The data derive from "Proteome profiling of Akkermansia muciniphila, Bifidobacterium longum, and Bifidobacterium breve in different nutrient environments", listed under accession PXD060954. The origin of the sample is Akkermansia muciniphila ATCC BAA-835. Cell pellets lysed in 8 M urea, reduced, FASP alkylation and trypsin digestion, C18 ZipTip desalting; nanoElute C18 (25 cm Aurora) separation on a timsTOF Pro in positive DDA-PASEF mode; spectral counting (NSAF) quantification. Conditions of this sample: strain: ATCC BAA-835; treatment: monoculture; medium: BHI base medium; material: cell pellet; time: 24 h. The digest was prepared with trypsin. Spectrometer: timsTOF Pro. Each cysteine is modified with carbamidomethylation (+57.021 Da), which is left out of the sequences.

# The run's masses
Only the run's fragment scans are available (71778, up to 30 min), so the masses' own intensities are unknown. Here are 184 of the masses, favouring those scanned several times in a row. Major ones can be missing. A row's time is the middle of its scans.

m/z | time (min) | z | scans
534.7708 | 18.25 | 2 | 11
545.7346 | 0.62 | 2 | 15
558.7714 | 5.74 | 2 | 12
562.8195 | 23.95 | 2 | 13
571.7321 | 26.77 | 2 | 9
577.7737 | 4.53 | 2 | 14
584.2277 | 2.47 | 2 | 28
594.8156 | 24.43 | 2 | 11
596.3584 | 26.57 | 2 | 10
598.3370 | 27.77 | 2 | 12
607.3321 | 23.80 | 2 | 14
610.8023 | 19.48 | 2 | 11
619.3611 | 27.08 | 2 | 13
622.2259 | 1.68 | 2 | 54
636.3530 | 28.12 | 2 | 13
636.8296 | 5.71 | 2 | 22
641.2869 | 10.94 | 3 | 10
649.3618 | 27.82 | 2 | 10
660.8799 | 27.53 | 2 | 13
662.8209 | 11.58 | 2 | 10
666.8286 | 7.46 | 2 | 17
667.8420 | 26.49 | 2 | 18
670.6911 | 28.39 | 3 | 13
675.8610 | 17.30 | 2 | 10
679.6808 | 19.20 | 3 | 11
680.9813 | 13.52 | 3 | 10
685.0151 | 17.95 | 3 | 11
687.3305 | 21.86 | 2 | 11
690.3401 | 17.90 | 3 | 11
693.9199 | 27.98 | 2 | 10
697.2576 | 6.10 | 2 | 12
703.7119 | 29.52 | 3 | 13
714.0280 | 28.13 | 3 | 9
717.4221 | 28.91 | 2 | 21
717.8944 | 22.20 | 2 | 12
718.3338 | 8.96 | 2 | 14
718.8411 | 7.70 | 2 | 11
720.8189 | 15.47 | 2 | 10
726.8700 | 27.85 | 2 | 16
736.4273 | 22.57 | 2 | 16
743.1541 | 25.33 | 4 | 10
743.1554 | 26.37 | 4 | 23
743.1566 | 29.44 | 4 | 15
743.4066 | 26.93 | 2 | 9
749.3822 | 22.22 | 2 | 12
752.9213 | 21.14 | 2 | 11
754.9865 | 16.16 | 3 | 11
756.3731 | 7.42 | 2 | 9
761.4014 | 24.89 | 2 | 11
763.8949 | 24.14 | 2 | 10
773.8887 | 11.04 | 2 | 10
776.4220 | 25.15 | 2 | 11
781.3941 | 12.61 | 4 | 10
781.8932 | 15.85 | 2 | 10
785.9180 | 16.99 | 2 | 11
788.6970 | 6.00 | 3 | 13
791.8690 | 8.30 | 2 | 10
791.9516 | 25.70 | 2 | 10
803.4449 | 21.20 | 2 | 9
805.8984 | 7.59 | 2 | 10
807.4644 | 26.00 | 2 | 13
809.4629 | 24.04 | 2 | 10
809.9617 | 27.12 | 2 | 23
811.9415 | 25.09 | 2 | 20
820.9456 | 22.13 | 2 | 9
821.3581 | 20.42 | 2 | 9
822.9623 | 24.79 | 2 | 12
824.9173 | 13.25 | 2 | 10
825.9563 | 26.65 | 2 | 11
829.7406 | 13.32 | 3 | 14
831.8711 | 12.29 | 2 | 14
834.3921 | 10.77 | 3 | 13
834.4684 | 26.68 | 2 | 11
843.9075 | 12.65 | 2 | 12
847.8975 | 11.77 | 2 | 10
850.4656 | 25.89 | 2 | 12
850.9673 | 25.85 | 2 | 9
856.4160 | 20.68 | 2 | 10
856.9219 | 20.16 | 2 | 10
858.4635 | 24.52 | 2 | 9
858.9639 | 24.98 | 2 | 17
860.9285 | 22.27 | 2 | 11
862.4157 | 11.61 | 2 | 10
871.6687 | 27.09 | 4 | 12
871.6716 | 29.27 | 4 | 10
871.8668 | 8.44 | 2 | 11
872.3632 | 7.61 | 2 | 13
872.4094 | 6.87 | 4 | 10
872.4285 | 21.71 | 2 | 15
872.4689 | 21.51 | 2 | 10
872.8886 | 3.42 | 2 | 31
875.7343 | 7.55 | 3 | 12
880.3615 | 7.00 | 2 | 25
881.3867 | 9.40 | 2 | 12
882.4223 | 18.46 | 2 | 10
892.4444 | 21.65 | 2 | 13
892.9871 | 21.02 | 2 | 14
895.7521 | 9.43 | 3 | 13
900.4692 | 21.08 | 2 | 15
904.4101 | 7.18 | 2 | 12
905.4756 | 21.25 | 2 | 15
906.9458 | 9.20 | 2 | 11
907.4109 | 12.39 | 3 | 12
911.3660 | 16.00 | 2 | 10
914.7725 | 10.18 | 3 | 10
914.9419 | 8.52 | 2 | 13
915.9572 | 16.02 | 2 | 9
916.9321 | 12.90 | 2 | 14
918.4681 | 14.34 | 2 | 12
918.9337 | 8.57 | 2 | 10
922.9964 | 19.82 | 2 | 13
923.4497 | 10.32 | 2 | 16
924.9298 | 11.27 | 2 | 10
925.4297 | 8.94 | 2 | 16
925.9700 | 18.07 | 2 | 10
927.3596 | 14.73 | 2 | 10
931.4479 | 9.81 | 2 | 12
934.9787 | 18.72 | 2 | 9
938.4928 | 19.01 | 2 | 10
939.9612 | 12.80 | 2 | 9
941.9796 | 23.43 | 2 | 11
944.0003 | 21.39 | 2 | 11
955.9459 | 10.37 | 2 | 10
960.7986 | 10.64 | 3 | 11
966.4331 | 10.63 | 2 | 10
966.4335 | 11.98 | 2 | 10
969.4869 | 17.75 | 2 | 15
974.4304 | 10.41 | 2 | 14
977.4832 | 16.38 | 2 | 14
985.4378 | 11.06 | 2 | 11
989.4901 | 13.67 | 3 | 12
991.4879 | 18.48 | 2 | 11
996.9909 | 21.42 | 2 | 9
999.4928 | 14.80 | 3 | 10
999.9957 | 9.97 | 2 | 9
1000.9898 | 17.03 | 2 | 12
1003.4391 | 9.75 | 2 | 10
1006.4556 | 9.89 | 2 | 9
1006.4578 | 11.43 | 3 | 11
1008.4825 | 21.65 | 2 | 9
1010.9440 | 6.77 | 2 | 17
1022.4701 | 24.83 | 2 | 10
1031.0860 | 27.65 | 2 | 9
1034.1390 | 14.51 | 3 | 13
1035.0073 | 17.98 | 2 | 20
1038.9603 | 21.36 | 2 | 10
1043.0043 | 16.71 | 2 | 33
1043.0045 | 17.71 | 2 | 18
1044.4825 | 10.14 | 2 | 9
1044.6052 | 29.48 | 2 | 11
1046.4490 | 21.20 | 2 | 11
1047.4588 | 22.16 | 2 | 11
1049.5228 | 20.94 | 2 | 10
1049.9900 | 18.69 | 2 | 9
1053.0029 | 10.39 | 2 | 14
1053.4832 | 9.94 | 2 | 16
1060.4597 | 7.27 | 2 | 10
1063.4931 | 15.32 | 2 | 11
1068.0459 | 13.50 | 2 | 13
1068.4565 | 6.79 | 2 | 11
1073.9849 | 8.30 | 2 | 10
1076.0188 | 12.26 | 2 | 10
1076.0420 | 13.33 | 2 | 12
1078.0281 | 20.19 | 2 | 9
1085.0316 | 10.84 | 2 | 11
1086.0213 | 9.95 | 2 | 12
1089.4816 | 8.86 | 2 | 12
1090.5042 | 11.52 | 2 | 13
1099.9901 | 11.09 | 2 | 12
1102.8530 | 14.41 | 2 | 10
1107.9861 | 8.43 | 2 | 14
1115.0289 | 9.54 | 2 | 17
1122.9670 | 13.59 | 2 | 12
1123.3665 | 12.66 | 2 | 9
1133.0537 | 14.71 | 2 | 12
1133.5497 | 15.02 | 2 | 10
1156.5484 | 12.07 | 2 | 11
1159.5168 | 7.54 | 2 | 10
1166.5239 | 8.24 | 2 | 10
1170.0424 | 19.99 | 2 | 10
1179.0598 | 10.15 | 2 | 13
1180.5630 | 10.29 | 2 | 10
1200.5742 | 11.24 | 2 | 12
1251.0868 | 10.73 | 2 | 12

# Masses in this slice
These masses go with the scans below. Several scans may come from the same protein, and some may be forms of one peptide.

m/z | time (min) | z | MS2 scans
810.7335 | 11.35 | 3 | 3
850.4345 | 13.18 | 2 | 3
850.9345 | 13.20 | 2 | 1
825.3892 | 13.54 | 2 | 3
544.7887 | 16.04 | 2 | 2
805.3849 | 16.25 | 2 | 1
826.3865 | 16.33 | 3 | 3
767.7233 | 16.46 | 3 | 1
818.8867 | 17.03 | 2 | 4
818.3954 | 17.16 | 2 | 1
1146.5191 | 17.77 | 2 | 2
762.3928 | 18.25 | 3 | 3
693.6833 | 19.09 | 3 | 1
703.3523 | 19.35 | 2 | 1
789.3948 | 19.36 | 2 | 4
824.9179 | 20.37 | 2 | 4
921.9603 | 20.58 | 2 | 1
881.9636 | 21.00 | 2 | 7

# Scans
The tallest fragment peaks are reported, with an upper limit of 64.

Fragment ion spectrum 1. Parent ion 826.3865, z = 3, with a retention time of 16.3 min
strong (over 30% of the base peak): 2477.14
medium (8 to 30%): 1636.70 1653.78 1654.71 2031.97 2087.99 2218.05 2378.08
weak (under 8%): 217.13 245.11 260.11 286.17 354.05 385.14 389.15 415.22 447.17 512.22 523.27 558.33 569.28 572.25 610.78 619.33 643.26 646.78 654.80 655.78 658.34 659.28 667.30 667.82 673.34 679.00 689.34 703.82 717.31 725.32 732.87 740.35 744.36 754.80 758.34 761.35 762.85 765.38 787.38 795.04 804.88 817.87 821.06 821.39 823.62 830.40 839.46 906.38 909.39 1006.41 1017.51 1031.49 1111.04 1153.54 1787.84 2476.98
Sequence: VCEGPFQSQEGTIEEIDPEKGK 90%
Protein: Transcription termination/antitermination protein NusG (nusG, B2UQY7)
Matched peaks: 260.11 b2, 389.15 b3, 558.33 y5, 658.34 y12(2+), 673.34 y6, 821.39 y15-H2O(2+), 830.40 y15(2+), 1787.84 y16, 2031.97 y18, 2218.05 y20, 2378.08 y21, 2477.14 precursor

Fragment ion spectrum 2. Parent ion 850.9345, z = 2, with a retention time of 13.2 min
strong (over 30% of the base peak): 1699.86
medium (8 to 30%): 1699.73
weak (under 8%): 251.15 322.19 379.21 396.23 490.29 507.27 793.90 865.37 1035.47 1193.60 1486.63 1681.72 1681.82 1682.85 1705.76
Sequence: IHAGQPYNESLTLEK picked at isotope +1 90%
Protein: Beta-lactamase domain protein (Amuc_2026, B2UP65)
Matched peaks: 251.15 b2, 322.19 b3, 379.21 b4, 490.29 y4, 507.27 b5, 793.90 y14(2+), 1193.60 y10, 1699.86 precursor

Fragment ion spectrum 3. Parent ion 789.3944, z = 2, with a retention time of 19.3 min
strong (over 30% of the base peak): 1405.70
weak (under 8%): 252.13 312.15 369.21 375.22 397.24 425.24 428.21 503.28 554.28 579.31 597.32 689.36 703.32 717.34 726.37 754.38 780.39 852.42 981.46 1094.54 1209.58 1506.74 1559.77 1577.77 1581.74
Sequence: ATPVDLEYWQVEK 99%
Protein: Transcription termination/antitermination protein NusG (nusG, B2UQY7)
Matched peaks: 252.13 b3-H2O, 312.15 int PVD, 369.21 b4, 375.22 y3, 425.24 int PVDL, 503.28 y4, 554.28 int PVDLE, 579.31 b6-H2O, 597.32 b6, 689.36 y5, 717.34 int PVDLEY, 726.37 b7, 780.39 precursor-H2O(2+), 852.42 y6, 981.46 y7, 1094.54 y8, 1209.58 y9, 1405.70 y11, 1506.74 y12, 1577.77 precursor

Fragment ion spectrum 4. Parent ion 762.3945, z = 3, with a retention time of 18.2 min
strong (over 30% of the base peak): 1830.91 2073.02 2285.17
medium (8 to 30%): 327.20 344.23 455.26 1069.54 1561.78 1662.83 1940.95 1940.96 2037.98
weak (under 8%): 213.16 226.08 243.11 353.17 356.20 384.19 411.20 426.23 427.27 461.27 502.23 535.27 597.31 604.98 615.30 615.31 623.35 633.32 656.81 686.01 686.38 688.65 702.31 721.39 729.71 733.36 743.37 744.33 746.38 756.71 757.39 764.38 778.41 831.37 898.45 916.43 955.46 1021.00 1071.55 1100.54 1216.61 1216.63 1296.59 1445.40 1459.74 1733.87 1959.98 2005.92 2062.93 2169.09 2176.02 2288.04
Sequence: VLNQPATTMIFPGHGPYTNVK 99%
Protein: Beta-lactamase domain protein (Amuc_2026, B2UP65)
Matched peaks: 213.16 b2, 243.11 int NQ, 327.20 b3, 411.20 int NQPA, 427.27 a4, 455.26 b4, 461.27 y4, 502.23 int PATTM, 535.27 y10(2+), 615.31 int PATTMI, 623.35 b6, 721.39 y6, 756.71 precursor-NH3(3+), 778.41 y7, 955.46 y9-NH3, 1069.54 y10, 1216.61 y11, 1216.63 b11, 1561.78 y14, 1662.83 y15, 1733.87 y16, 1830.91 y17, 1940.96 y18-H2O, 2073.02 y19, 2169.09 y20-NH3, 2285.17 precursor

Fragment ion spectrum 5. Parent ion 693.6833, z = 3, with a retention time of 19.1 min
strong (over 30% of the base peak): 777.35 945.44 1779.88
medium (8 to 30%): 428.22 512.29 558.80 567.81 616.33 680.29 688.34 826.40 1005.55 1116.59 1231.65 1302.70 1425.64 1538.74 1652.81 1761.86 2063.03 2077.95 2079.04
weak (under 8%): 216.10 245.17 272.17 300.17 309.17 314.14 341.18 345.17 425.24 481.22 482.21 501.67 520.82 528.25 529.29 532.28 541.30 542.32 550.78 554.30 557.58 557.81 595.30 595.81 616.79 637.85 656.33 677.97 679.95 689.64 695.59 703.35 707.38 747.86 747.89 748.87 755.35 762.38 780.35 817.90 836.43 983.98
Sequence: LWQILGHASQPAPGDDFAR 90%
Protein: Uncharacterized protein (Amuc_1021, B2UQW2)
Matched peaks: 272.17 a2, 300.17 b2, 428.22 b3, 528.25 y10-H2O(2+), 558.80 b10-H2O(2+), 567.81 b10(2+), 616.33 b11(2+), 680.29 y6, 777.35 y7, 817.90 y16-NH3(2+), 826.40 y16(2+), 945.44 y9, 1116.59 b10-H2O, 1231.65 b11, 1302.70 b12, 1425.64 y14, 1538.74 y15, 1761.86 y17-H2O, 1779.88 y17, 2079.04 precursor

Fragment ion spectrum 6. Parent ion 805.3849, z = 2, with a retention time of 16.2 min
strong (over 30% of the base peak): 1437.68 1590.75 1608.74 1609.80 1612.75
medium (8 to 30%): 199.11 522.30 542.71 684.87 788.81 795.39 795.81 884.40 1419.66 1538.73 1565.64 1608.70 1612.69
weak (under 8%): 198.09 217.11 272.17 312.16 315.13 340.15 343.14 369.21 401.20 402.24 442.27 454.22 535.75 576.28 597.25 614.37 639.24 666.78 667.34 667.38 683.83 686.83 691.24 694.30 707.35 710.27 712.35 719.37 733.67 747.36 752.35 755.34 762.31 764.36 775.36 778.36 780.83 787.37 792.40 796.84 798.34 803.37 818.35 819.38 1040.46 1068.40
Sequence: unassigned

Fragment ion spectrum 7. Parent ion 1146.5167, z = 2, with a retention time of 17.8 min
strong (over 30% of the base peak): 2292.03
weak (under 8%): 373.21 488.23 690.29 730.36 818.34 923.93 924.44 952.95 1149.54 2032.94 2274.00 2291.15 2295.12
Compared with scan 1, the neutral mass is about 185.12 Da lighter. Shifted by that mass: that scan's y5 to 373.21 (y3 here), y6 to 488.23 (y4 here), y20 to 2032.94 (y18 here).
Sequence: VCEGPFQSQEGTIEEIDPEK 90%
Protein: Transcription termination/antitermination protein NusG (nusG, B2UQY7)
Matched peaks: 373.21 y3, 488.23 y4, 690.29 b6, 730.36 y6, 818.34 b7, 923.93 y16(2+), 2032.94 y18, 2292.03 precursor

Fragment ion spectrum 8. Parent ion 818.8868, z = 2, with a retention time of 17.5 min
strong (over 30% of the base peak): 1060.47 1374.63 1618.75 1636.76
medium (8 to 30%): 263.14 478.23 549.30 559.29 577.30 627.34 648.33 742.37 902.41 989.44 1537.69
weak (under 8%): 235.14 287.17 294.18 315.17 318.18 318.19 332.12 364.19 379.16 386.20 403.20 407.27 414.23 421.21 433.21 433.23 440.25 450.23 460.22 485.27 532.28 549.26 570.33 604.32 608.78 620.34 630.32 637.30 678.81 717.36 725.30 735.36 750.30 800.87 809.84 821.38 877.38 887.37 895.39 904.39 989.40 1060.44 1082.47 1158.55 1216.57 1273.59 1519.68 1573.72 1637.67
Sequence: VYTGGVASCN[+0.9840]GYLFK 99%
Protein: Beta-lactamase domain protein (Amuc_2026, B2UP65)
Matched peaks: 235.14 a2, 263.14 b2, 294.18 y2, 315.17 int TGGV, 364.19 b3, 379.16 int YTGG, 403.20 b4-H2O, 407.27 y3, 421.21 b4, 450.23 a5, 460.22 b5-H2O, 478.23 b5, 549.30 a6, 559.29 b6-H2O, 570.33 y4, 577.30 b6, 608.78 y11(2+), 620.34 a7, 627.34 y5, 630.32 b7-H2O, 637.30 y12(2+), 648.33 b7, 678.81 y13-H2O(2+), 717.36 b8-H2O, 735.36 b8, 742.37 y6, 877.38 b9-H2O, 895.39 b9, 902.41 y7, 989.44 y8, 1060.47 y9, 1216.57 y11, 1273.59 y12, 1374.63 y13, 1519.68 y14-H2O, 1537.69 y14, 1636.76 precursor

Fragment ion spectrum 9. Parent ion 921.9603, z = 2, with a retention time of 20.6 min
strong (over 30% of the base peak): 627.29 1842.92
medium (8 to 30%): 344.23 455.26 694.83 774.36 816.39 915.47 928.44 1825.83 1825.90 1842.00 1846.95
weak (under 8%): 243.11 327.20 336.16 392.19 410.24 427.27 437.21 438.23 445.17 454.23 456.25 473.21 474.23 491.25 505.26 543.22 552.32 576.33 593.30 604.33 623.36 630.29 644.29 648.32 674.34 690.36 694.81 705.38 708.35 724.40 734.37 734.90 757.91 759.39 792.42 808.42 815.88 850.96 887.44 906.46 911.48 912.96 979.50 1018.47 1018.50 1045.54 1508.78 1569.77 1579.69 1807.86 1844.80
Compared with scan 4, the neutral mass is about 442.26 Da lighter. Shared peaks include scan 4's b3, b4 and b6. Shifted by that mass: that scan's y7 to 336.16 (y3 here), y10 to 627.29 (y6 here), y11 to 774.36 (y7 here).
Sequence: VLNQPATTMIFPGHGPY 99%
Protein: Beta-lactamase domain protein (Amuc_2026, B2UP65)
Matched peaks: 327.20 b3, 336.16 y3, 427.27 a4, 438.23 b4-NH3, 455.26 b4, 473.21 y4, 552.32 b5, 623.36 b6, 627.29 y6, 694.83 y13(2+), 724.40 b7, 774.36 y7, 808.42 b8-NH3, 815.88 y15(2+), 887.44 y8, 912.96 precursor-H2O(2+), 1018.47 y9, 1842.92 precursor

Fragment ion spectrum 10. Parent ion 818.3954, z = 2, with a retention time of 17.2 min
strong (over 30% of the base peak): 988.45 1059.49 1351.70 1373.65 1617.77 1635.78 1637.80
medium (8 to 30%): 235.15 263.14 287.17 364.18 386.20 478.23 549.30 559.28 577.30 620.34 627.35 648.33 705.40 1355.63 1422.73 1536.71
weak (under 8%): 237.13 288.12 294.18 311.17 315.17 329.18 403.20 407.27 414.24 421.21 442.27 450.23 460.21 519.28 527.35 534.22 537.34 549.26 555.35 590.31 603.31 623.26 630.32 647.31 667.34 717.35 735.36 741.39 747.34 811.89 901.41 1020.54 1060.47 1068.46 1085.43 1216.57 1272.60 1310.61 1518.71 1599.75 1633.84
Against scan 8, this peptide measures about 0.98 Da lighter. The peaks in common include scan 8's b4, b5, b6, b7, b8, y2, y3 and y5. Shifted by that mass: scan 8's y6 to 741.39, y7 to 901.41, y8 to 988.45, y9 to 1059.49, y12 to 1272.60.
Sequence: VYTGGVASCNGYLFK 99%
Protein: Beta-lactamase domain protein (Amuc_2026, B2UP65)
Matched peaks: 235.15 a2, 263.14 b2, 294.18 y2, 364.18 b3, 403.20 b4-H2O, 407.27 y3, 421.21 b4, 450.23 a5, 460.21 b5-H2O, 478.23 b5, 549.30 a6, 559.28 b6-H2O, 577.30 b6, 620.34 a7, 627.35 y5, 630.32 b7-H2O, 648.33 b7, 717.35 b8-H2O, 735.36 b8, 741.39 y6, 901.41 y7, 988.45 y8, 1059.49 y9, 1272.60 y12, 1355.63 y13-H2O, 1373.65 y13, 1518.71 y14-H2O, 1536.71 y14, 1635.78 precursor

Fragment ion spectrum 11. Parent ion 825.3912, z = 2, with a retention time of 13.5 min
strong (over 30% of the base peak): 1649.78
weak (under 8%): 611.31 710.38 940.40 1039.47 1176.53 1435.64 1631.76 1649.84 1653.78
Sequence: unknown

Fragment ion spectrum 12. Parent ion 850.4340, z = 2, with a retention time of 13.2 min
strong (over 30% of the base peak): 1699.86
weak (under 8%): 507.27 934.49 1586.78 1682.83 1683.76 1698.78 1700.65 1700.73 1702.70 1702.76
Sequence: IHAGQPYNESLTLEK 60%
Protein: Beta-lactamase domain protein (Amuc_2026, B2UP65), if the peptide is right
Matched peaks: 507.27 b5, 1586.78 y14, 1699.86 precursor

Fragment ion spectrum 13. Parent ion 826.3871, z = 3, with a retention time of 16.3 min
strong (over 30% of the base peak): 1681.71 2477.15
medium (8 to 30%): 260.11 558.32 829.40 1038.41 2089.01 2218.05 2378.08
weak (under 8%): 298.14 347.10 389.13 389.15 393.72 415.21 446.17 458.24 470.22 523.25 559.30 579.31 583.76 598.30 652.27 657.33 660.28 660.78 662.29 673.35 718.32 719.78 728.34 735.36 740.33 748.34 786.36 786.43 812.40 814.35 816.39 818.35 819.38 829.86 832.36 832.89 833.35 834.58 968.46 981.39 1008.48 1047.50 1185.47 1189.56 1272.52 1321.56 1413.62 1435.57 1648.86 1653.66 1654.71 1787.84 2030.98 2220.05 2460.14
The same precursor as scan 1 and at about the same time. The peaks in common include scan 1's b2, b3, y5, y6, y16, y20 and y21.
Sequence: VCEGPFQSQEGTIEEIDPEKGK 99%
Protein: Transcription termination/antitermination protein NusG (nusG, B2UQY7)
Matched peaks: 260.11 b2, 347.10 int CEG, 389.15 b3, 393.72 y7(2+), 446.17 b4, 458.24 y8(2+), 470.22 int DPEK, 558.32 y5, 579.31 y10(2+), 673.35 y6, 786.43 y7, 818.35 b7, 1189.56 y21(2+), 1787.84 y16, 2089.01 y19, 2218.05 y20, 2378.08 y21, 2477.15 precursor

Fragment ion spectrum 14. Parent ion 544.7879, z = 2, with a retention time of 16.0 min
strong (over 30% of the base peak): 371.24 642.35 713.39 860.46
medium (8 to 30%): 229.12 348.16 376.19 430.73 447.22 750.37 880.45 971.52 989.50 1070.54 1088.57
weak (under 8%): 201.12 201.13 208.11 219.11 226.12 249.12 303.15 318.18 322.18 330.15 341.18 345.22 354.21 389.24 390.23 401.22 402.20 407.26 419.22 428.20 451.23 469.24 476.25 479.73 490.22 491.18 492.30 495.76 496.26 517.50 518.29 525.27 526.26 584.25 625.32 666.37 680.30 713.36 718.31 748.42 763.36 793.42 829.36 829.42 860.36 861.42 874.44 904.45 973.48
Sequence: VEFAVGDPVR 99%
Protein: Transcription termination/antitermination protein NusG (nusG, B2UQY7)
Matched peaks: 201.12 a2, 219.11 int FA, 229.12 b2, 318.18 int FAV, 348.16 int EFA, 354.21 y3-NH3, 371.24 y3, 376.19 b3, 430.73 y8(2+), 447.22 b4, 469.24 y4-NH3, 525.27 y5-H2O, 526.26 y5-NH3, 625.32 y6-NH3, 642.35 y6, 713.39 y7, 860.46 y8, 989.50 y9, 1088.57 precursor

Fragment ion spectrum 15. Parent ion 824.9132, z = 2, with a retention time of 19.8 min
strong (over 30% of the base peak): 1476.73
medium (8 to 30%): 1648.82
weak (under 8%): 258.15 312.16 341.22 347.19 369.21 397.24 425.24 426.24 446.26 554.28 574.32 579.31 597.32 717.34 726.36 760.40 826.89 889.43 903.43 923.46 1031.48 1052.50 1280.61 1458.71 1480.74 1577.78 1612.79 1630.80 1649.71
Compared with scan 3, this peptide measures about 71.04 Da heavier. The peaks in common include scan 3's b4, b6 and b7. Moved by the same mass: scan 3's y3 to 446.26 (y4 here), y4 to 574.32 (y5 here), y5 to 760.40 (y6 here), y6 to 923.46 (y7 here), y7 to 1052.50 (y8 here).
Sequence: ATPVDLEYWQVEKA 99%
Protein: Transcription termination/antitermination protein NusG (nusG, B2UQY7)
Matched peaks: 312.16 int PVD, 341.22 a4, 347.19 y3, 369.21 b4, 425.24 int PVDL, 446.26 y4, 554.28 int PVDLE, 574.32 y5, 579.31 b6-H2O, 597.32 b6, 717.34 int PVDLEY, 726.36 b7, 760.40 y6, 889.43 b8, 923.46 y7, 1052.50 y8, 1280.61 y10, 1458.71 y12-H2O, 1476.73 y12, 1577.78 y13, 1648.82 precursor

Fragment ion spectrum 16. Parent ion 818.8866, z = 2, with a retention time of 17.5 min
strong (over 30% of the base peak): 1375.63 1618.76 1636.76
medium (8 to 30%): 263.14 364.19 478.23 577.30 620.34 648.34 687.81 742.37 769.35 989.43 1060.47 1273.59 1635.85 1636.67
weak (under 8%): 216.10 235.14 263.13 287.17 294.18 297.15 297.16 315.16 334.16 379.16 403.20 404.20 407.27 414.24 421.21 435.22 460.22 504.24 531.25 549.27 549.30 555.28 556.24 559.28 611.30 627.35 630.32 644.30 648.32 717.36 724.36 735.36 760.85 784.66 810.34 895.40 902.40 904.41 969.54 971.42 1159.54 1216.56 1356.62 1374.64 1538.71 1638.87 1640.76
The same precursor as scan 8 and at about the same time. Shared peaks include scan 8's y5, y6, y7, y8, y9, y11, y12 and y13.
Sequence: VYTGGVASCN[+0.9840]GYLFK 98%
Protein: Beta-lactamase domain protein (Amuc_2026, B2UP65)
Matched peaks: 216.10 int TGG, 235.14 a2, 263.14 b2, 294.18 y2, 364.19 b3, 403.20 b4-H2O, 407.27 y3, 421.21 b4, 460.22 b5-H2O, 478.23 b5, 549.30 a6, 559.28 b6-H2O, 577.30 b6, 620.34 a7, 627.35 y5, 630.32 b7-H2O, 648.34 b7, 687.81 y13(2+), 717.36 b8-H2O, 735.36 b8, 742.37 y6, 760.85 y14-NH3(2+), 769.35 y14(2+), 895.40 b9, 902.40 y7, 971.42 y8-H2O, 989.43 y8, 1060.47 y9, 1159.54 y10, 1216.56 y11, 1273.59 y12, 1356.62 y13-H2O, 1374.64 y13, 1636.76 precursor

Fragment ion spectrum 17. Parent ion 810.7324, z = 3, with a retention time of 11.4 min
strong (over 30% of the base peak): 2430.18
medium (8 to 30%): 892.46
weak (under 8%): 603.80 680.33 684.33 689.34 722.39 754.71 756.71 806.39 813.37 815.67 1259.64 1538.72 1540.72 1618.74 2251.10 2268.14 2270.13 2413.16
Sequence: unassigned

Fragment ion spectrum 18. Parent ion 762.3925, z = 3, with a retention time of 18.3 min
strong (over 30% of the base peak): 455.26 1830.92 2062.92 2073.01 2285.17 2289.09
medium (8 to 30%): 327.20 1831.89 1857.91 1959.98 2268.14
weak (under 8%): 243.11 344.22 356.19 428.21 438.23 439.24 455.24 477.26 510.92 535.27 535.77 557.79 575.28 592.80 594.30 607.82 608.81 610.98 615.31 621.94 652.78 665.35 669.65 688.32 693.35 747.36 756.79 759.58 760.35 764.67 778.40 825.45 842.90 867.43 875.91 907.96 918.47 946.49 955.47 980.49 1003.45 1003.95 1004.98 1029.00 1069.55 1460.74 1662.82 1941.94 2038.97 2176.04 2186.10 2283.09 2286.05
Same precursor as scan 4 and at about the same time. The peaks in common include scan 4's b3, b4, y7, y10(2+), y15, y17 and y19.
Sequence: VLNQPATTMIFPGHGPYTNVK 99%
Protein: Beta-lactamase domain protein (Amuc_2026, B2UP65)
Matched peaks: 327.20 b3, 356.19 int LNQ, 438.23 b4-NH3, 455.26 b4, 535.27 y10(2+), 575.28 int PYTNV, 608.81 y11(2+), 615.31 int PATTMI, 665.35 y12(2+), 778.40 y7, 825.45 b8, 867.43 y16(2+), 955.47 y9-NH3, 1069.55 b10, 1460.74 y13, 1662.82 y15, 1830.92 y17, 1941.94 y18-NH3, 2073.01 y19, 2186.10 y20, 2285.17 precursor

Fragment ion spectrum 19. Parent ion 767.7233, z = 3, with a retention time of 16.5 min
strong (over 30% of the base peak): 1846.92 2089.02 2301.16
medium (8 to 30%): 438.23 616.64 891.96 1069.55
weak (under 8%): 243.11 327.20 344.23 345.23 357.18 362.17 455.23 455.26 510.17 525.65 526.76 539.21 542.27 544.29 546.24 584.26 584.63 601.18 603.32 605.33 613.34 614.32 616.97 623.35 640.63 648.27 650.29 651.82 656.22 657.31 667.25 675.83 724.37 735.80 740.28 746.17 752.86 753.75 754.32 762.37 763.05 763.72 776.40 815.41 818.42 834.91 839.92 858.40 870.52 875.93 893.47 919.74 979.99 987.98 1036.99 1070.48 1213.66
Against scan 4, this peptide measures about 15.99 Da heavier. Shared peaks include scan 4's b3, b4, b6 and y10. Moved by the same mass: scan 4's y17 to 1846.92, y19 to 2089.02.
Sequence: VLNQPATTM[+15.9949]IFPGHGPYTNVK 90%
Protein: Beta-lactamase domain protein (Amuc_2026, B2UP65)
Matched peaks: 327.20 b3, 362.17 int TM[+15.9949]I, 438.23 b4-NH3, 455.26 b4, 526.76 y10-NH3(2+), 605.33 b6-H2O, 623.35 b6, 839.92 y15(2+), 987.98 y18(2+), 1069.55 y10, 1846.92 y17, 2089.02 y19, 2301.16 precursor

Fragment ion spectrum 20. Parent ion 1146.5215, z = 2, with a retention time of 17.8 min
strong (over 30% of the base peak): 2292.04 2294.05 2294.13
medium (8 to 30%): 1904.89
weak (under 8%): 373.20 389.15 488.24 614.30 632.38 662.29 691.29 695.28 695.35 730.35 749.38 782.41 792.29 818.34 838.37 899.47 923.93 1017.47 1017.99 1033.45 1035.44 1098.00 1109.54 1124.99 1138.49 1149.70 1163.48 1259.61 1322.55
Same precursor as scan 7 and at about the same time. Shared peaks include scan 7's b7, y3, y4, y6 and y16(2+).
Sequence: VCEGPFQSQEGTIEEIDPEK 90%
Protein: Transcription termination/antitermination protein NusG (nusG, B2UQY7)
Matched peaks: 373.20 y3, 389.15 b3, 488.24 y4, 730.35 y6, 818.34 b7, 923.93 y16(2+), 1033.45 b9, 1259.61 y11

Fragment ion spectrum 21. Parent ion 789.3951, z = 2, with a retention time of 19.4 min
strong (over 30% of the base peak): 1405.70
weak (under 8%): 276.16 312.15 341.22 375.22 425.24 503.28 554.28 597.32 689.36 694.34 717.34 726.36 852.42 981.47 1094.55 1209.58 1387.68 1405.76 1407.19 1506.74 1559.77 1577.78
Same precursor as scan 3 and at about the same time. Recurring here: that scan's y4, y5, y6, y7, y8, y9, y11 and y12.
Sequence: ATPVDLEYWQVEK 99%
Protein: Transcription termination/antitermination protein NusG (nusG, B2UQY7)
Matched peaks: 276.16 y2, 312.15 int PVD, 375.22 y3, 425.24 int PVDL, 503.28 y4, 554.28 int PVDLE, 597.32 b6, 689.36 y5, 694.34 y11-H2O(2+), 717.34 int PVDLEY, 726.36 b7, 852.42 y6, 981.47 y7, 1094.55 y8, 1209.58 y9, 1387.68 y11-H2O, 1405.70 y11, 1506.74 y12, 1577.78 precursor

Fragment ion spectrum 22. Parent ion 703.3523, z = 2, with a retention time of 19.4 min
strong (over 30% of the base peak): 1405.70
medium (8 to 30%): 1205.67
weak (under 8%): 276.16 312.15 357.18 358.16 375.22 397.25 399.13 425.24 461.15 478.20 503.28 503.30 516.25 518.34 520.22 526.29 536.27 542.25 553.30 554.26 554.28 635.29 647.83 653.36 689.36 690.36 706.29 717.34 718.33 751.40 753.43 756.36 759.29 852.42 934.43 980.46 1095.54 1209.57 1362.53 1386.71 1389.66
Compared with scan 3, this peptide measures about 172.08 Da lighter. Shared peaks include scan 3's y3, y4, y5, y6 and y9. Shifted by that mass: scan 3's b6 to 425.24 (b4 here), b7 to 554.28 (b5 here).
Sequence: PVDLEYWQVEK 99%
Protein: Transcription termination/antitermination protein NusG (nusG, B2UQY7)
Matched peaks: 276.16 y2, 312.15 b3, 375.22 y3, 425.24 b4, 503.28 y4, 526.29 a5, 536.27 b5-H2O, 554.28 b5, 689.36 y5, 717.34 b6, 852.42 y6, 1209.57 y9, 1405.70 precursor

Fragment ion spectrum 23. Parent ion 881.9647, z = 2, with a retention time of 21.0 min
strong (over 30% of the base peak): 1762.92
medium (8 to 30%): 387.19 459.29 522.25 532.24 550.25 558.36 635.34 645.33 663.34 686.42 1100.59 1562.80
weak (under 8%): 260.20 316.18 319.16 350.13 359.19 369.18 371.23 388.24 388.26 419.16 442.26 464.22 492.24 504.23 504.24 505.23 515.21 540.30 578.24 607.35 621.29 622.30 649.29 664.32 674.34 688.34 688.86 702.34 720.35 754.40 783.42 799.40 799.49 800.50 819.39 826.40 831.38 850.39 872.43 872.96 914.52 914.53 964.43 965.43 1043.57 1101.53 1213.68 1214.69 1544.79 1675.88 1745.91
Sequence: none found

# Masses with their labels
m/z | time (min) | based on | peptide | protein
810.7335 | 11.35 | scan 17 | unknown | -
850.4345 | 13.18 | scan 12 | IHAGQPYNESLTLEK (uncertain) | Beta-lactamase domain protein (B2UP65), if the peptide is right
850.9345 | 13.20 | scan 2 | IHAGQPYNESLTLEK picked at isotope +1 | Beta-lactamase domain protein (B2UP65)
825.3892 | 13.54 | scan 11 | unknown | -
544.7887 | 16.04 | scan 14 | VEFAVGDPVR | nusG
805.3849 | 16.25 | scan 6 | unknown | -
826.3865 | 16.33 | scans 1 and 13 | VCEGPFQSQEGTIEEIDPEKGK | nusG
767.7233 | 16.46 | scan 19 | VLNQPATTM[+15.9949]IFPGHGPYTNVK | Beta-lactamase domain protein (B2UP65)
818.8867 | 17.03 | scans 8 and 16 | VYTGGVASCN[+0.9840]GYLFK | Beta-lactamase domain protein (B2UP65)
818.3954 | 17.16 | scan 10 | VYTGGVASCNGYLFK | Beta-lactamase domain protein (B2UP65)
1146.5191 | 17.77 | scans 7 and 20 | VCEGPFQSQEGTIEEIDPEK | nusG
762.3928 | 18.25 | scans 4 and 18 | VLNQPATTMIFPGHGPYTNVK | Beta-lactamase domain protein (B2UP65)
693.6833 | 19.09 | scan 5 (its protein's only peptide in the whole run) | LWQILGHASQPAPGDDFAR | Uncharacterized protein (B2UQW2) (rests on one peptide)
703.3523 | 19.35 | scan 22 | PVDLEYWQVEK | nusG
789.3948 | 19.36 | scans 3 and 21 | ATPVDLEYWQVEK | nusG
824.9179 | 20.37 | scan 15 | ATPVDLEYWQVEKA | nusG
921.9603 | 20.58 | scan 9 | VLNQPATTMIFPGHGPY | Beta-lactamase domain protein (B2UP65)
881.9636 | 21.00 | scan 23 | unknown | -

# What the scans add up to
- Scans 1, 3, 7, 13, 14, 15, 20, 21 and 22: 6 peptides of Transcription termination/antitermination protein NusG (nusG, B2UQY7). These scans cover residues 134-165 and 176-189 of its 189 residues.
- Scans 2, 4, 8, 9, 10, 16, 18 and 19: 4 peptides of Beta-lactamase domain protein (Amuc_2026, B2UP65). These scans cover residues 6-20, 75-89 and 179-199 of its 209 residues. Scan 12 may belong here too.